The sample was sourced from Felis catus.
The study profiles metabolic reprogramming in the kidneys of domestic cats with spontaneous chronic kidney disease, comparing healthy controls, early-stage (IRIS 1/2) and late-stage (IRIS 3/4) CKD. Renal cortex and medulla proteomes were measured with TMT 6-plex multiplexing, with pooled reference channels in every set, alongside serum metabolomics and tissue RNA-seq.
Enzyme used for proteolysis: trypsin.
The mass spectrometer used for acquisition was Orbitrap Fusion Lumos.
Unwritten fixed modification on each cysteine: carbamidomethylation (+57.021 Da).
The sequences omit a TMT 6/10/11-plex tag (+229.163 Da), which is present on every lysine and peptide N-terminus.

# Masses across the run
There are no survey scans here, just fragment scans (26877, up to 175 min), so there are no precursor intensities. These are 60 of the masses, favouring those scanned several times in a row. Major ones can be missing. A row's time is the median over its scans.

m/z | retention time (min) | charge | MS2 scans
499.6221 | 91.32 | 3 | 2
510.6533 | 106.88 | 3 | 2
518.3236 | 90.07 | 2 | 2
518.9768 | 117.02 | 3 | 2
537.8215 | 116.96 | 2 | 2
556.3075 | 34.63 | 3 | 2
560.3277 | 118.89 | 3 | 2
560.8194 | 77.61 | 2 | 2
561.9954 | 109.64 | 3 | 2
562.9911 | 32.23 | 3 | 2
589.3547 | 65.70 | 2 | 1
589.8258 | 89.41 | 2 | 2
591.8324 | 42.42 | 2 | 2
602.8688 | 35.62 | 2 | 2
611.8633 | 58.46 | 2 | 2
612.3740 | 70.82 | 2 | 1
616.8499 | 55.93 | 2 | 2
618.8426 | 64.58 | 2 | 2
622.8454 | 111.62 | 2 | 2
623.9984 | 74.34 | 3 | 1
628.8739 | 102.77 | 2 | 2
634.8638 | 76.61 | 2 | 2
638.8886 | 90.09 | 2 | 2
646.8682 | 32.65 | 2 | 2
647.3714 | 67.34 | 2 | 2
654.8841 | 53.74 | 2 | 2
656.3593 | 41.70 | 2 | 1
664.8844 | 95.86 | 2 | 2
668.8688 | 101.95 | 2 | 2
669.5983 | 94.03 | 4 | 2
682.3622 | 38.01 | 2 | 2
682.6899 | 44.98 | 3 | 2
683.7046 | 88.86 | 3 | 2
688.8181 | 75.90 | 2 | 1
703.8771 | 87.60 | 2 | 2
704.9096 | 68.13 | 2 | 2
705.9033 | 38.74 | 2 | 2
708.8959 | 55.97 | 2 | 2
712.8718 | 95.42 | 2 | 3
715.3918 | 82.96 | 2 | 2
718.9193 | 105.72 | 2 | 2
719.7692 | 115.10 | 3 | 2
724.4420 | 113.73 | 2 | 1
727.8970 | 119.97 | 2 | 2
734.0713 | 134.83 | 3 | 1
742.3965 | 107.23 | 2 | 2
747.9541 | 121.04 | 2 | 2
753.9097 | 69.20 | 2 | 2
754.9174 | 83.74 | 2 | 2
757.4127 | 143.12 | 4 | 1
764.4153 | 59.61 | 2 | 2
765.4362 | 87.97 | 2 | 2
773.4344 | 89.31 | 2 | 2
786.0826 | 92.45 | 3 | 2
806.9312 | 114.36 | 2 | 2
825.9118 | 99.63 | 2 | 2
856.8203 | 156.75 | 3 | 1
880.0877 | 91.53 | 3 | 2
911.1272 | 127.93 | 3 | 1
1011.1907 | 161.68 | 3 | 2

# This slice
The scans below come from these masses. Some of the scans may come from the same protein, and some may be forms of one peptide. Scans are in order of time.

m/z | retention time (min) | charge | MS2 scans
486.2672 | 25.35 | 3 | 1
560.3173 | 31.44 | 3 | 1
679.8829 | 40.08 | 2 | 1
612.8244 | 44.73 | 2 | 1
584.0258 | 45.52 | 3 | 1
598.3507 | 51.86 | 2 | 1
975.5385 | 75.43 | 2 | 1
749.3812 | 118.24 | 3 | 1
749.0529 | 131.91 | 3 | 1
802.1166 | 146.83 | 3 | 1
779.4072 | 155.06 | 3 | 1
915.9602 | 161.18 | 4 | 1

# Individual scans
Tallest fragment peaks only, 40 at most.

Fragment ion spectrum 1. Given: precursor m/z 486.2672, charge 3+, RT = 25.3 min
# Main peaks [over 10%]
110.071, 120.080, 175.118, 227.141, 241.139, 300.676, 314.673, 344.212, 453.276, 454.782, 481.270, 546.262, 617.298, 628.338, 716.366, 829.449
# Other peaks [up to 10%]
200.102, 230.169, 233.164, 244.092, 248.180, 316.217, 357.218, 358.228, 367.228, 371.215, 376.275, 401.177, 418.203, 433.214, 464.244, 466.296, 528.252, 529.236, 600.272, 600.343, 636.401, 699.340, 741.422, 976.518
Peak assignments: 175.118 y1, 418.203 y3, 546.262 y4, 617.298 y5, 716.366 y6, 829.449 y7, 976.518 y8, 344.212 b1, 481.270 b2, 241.139 b2++, 628.338 b3, 314.673 b3++, 741.422 b4, 371.215 b4++, 401.177 y3-NH3, 528.252 y4-H2O, 529.236 y4-NH3, 600.272 y5-NH3, 699.340 y6-NH3, 464.244 b2-NH3, 316.217 a1, 453.276 a2, 600.343 a3, 200.102 int AQ, 244.092 int NE, 110.071 imm H, 120.080 imm F, 230.169 intact tag
Likeliest peptide: NHFIVAQNER - firm
Source protein: Sulfotransferase (SULT1C4, A0ABI7VZS8)

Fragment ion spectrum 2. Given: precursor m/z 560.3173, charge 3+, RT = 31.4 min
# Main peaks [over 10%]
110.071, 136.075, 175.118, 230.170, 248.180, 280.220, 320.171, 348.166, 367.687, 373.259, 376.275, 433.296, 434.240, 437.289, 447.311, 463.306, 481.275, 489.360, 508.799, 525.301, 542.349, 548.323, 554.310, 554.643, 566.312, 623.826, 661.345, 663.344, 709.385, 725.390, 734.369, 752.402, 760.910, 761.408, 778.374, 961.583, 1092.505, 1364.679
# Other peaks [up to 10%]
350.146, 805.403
Peak assignments: 376.275 y1, 433.296 y2, 548.323 y3, 663.344 y4, 778.374 y5, 1092.505 y7, 508.799 b4++, 566.312 b5++, 623.826 b6++, 554.310 precursor-H2O+++, 554.643 precursor-NH3+++, 230.170 intact tag
Likeliest peptide: KWQDDDGK - firm
Source protein: Large ribosomal subunit protein uL3 (RPL3, A0ABI7YCV3)

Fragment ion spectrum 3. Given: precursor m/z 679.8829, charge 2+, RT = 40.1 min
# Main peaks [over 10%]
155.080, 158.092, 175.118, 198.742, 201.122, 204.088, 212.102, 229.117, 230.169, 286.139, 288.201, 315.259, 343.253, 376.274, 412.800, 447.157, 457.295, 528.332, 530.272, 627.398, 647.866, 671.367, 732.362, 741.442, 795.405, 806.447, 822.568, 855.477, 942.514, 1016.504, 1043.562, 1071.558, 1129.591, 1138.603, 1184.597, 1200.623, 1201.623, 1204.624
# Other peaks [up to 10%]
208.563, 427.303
Peak assignments: 175.118 y1, 288.201 y2, 732.362 y6, 1016.504 y9, 343.253 b1, 457.295 b2, 528.332 b3, 627.398 b4, 741.442 b5, 855.477 b6, 942.514 b7, 1071.558 b8, 158.092 y1-NH3, 315.259 a1, 1043.562 a8, 671.367 precursor-NH3++, 230.169 intact tag
Likeliest peptide: LNAVNNSEIR - firm
Source protein: Leukotriene A(4) hydrolase (LTA4H, A0ABI7XWI5)

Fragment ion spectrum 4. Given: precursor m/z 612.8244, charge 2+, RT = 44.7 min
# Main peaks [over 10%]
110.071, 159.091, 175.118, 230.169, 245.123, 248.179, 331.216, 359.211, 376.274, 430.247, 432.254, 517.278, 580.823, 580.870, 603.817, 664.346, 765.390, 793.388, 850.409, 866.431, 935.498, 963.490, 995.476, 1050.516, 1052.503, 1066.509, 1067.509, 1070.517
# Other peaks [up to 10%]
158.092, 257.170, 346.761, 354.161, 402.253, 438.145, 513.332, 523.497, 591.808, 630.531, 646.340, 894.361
Peak assignments: 175.118 y1, 432.254 y4, 866.431 y8, 359.211 b1, 430.247 b2, 517.278 b3, 664.346 b4, 793.388 b5, 850.409 b6, 963.490 b7, 1050.516 b8, 158.092 y1-NH3, 245.123 y2-NH3, 646.340 b4-H2O, 331.216 a1, 402.253 a2, 765.390 a5, 935.498 a7, 603.817 precursor-H2O++, 230.169 intact tag
Likeliest peptide: EASFEGISR - firm
Source protein: Xaa-Pro dipeptidase (PEPD, A0ABI7X468)

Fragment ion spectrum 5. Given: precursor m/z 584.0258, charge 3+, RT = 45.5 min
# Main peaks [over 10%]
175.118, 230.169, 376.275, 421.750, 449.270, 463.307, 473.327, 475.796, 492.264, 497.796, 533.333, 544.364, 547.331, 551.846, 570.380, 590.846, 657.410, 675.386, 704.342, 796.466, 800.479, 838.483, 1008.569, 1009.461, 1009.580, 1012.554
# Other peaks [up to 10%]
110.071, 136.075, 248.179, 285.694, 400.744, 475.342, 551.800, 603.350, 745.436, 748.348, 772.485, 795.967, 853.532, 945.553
Peak assignments: 376.275 y1, 473.327 y2, 570.380 y3, 285.694 y3++, 657.410 y4, 853.532 y6, 475.796 y7++, 800.479 b5, 400.744 b5++, 449.270 b6++, 497.796 b7++, 547.331 b8++, 590.846 b9++, 772.485 a5, 230.169 intact tag
Likeliest peptide: REATLPPVSPPK - firm
Source protein: Eukaryotic translation initiation factor 4 gamma 1 (EIF4G1, A0ABI7YJP0)

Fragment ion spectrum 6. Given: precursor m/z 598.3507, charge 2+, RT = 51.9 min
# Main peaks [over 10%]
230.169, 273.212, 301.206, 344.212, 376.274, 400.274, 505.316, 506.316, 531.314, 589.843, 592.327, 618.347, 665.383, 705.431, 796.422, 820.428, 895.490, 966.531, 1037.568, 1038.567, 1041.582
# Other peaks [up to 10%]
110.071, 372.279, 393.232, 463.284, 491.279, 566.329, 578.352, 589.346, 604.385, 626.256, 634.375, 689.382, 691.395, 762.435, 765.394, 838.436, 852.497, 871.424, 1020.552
Peak assignments: 376.274 y1, 578.352 y3, 665.383 y4, 796.422 y5, 895.490 y6, 301.206 b1, 400.274 b2, 531.314 b3, 618.347 b4, 689.382 b5, 820.428 b6, 273.212 a1, 372.279 a2, 589.346 precursor-H2O++, 230.169 intact tag
Likeliest peptide: AVMSAMK - firm
Source protein: Xaa-Pro dipeptidase (PEPD, A0ABI7X468)

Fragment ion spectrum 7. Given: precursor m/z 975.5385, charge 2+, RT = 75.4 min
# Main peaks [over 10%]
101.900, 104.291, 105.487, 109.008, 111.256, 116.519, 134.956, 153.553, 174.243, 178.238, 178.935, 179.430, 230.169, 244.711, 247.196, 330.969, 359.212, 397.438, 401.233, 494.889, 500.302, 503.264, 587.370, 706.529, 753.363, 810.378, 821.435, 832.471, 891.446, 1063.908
Peak assignments: 587.370 y3, 832.471 y6, 401.233 b2, 500.302 b3, 821.435 b6, 230.169 intact tag
Likeliest peptide: GNVFSSPTVSGTPNK - good
Source protein: Caldesmon 1 (CALD1, A0ABI7WYJ1)

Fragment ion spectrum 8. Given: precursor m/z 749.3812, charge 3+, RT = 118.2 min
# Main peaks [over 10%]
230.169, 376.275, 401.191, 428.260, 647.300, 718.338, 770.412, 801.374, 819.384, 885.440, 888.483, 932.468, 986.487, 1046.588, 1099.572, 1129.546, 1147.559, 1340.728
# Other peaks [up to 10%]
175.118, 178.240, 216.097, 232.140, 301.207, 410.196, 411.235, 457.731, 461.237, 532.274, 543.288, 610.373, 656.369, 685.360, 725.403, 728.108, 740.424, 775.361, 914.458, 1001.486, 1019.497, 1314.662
Peak assignments: 175.118 y1, 232.140 y2, 428.260 y4, 543.288 y5, 656.369 y6, 770.412 y7, 885.440 y8, 986.487 y9, 1099.572 y10, 1314.662 y12, 301.207 b1, 461.237 b2, 532.274 b3, 647.300 b4, 718.338 b5, 819.384 b6, 932.468 b7, 1019.497 b8, 1147.559 b9, 411.235 y4-NH3, 801.374 b6-H2O, 914.458 b7-H2O, 1001.486 b8-H2O, 1129.546 b9-H2O, 216.097 int SQ, 230.169 intact tag
Likeliest peptide: ACADATLSQITN[+0.9840]NIDPVGR - good
Source protein: G protein subunit beta 1 (GNB1, A0ABI8AFL9)

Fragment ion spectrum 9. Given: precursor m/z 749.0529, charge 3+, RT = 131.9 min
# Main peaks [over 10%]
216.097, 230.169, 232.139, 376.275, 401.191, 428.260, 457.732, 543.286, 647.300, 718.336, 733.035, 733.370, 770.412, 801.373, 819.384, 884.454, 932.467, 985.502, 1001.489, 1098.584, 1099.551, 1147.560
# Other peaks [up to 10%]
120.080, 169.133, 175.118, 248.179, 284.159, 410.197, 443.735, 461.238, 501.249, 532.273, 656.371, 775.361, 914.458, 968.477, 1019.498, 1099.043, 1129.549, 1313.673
Against scan 8, this peptide measures about 0.98 Da lighter. Shared peaks include that scan's b8, b9, y1, y2, y4, y5, y6 and y7. Moved by the same mass: scan 8's y8 to 884.454, y9 to 985.502, y10 to 1098.584, y12 to 1313.673.
Peak assignments: 175.118 y1, 232.139 y2, 428.260 y4, 543.286 y5, 656.371 y6, 770.412 y7, 884.454 y8, 985.502 y9, 1098.584 y10, 1313.673 y12, 461.238 b2, 532.273 b3, 647.300 b4, 718.336 b5, 819.384 b6, 932.467 b7, 1019.498 b8, 1147.560 b9, 968.477 y9-NH3, 801.373 b6-H2O, 914.458 b7-H2O, 1001.489 b8-H2O, 1129.549 b9-H2O, 216.097 int SQ, 230.169 intact tag
Likeliest peptide: ACADATLSQITNNIDPVGR - firm
Source protein: G protein subunit beta 1 (GNB1, A0ABI8AFL9)

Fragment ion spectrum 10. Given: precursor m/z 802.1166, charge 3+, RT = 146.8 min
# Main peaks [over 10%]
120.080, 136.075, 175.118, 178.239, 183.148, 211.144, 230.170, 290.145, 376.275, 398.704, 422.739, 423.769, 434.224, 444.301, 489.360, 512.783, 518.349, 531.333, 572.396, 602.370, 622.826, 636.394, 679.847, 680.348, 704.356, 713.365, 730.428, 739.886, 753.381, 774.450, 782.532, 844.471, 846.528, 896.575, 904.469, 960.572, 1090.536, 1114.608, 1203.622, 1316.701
Peak assignments: 376.275 y1, 489.360 y2, 636.394 y3, 846.528 y5, 423.769 y5++, 960.572 y6, 444.301 b2, 531.333 b3, 602.370 b4, 730.428 b5, 844.471 b6, 1090.536 b8, 1203.622 b9, 1316.701 b10, 572.396 y3-CH4SO, 782.532 y5-CH4SO, 896.575 y6-CH4SO, 183.148 int PL-CO, 211.144 int PL, 230.170 intact tag
Likeliest peptide: TISAQNMDILQNPLM[+15.9949]IK - firm
Source protein: Alpha-galactosidase (NAGA, A0ABI7ZHI5)

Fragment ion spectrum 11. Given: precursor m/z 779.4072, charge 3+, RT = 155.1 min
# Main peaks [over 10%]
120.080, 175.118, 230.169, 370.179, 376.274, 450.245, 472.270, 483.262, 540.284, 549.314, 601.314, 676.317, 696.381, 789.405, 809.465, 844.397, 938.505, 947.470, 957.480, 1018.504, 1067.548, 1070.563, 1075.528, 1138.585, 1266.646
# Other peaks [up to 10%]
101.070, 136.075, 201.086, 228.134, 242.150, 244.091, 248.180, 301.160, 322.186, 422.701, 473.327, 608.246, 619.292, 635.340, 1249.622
Peak assignments: 175.118 y1, 322.186 y2, 450.245 y3, 549.314 y4, 696.381 y5, 809.465 y6, 938.505 y7, 1067.548 y8, 1138.585 y9, 1266.646 y10, 472.270 b2, 601.314 b3, 844.397 b5, 957.480 b6, 1070.563 b7, 1249.622 y10-NH3, 201.086 int AE, 228.134 int VQ, 242.150 int LQ, 244.091 int QD, 101.070 imm Q, 120.080 imm F, 230.169 intact tag
Likeliest peptide: NQEQDLLQAEELFVQFR - firm
Source protein: Cytochrome P450 family 8 subfamily B member 1 (CYP8B1, A0ABI7X064)

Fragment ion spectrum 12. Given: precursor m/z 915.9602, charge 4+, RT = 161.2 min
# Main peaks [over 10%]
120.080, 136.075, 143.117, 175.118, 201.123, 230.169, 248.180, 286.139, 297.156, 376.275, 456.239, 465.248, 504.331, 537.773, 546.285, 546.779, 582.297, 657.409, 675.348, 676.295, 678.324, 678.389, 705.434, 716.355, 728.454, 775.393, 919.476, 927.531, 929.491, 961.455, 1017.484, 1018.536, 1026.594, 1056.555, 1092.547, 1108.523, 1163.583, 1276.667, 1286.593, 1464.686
Peak assignments: 175.118 y1, 546.285 y4, 775.393 y7, 961.455 y9, 1108.523 y10, 1464.686 y14, 929.491 b7, 1092.547 b8, 1163.583 b9, 1276.667 b10, 120.080 imm F, 136.075 imm Y, 230.169 intact tag
Likeliest peptide: GLNEGTQYALSVTALYASGAGDALFGEGATLEER - good
Source protein: Collagen type XII alpha 1 chain (COL12A1, A0ABI7XGY5)

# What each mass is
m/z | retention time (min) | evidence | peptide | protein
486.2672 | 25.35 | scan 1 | NHFIVAQNER | SULT1C4
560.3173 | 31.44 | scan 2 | KWQDDDGK | RPL3
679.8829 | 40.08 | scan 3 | LNAVNNSEIR | LTA4H
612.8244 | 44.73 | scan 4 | EASFEGISR | PEPD
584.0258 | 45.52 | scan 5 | REATLPPVSPPK | EIF4G1
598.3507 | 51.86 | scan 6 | AVMSAMK | PEPD
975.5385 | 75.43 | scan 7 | GNVFSSPTVSGTPNK | CALD1
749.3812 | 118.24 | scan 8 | ACADATLSQITN[+0.9840]NIDPVGR | GNB1
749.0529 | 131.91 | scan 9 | ACADATLSQITNNIDPVGR | GNB1
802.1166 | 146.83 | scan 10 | TISAQNMDILQNPLM[+15.9949]IK | NAGA
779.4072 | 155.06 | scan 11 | NQEQDLLQAEELFVQFR | CYP8B1
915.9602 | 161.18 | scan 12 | GLNEGTQYALSVTALYASGAGDALFGEGATLEER | COL12A1

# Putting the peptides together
- Scans 4 and 6: 2 peptides of Xaa-Pro dipeptidase (PEPD, A0ABI7X468). These scans cover residues 144-152 and 299-305 of its 477 residues.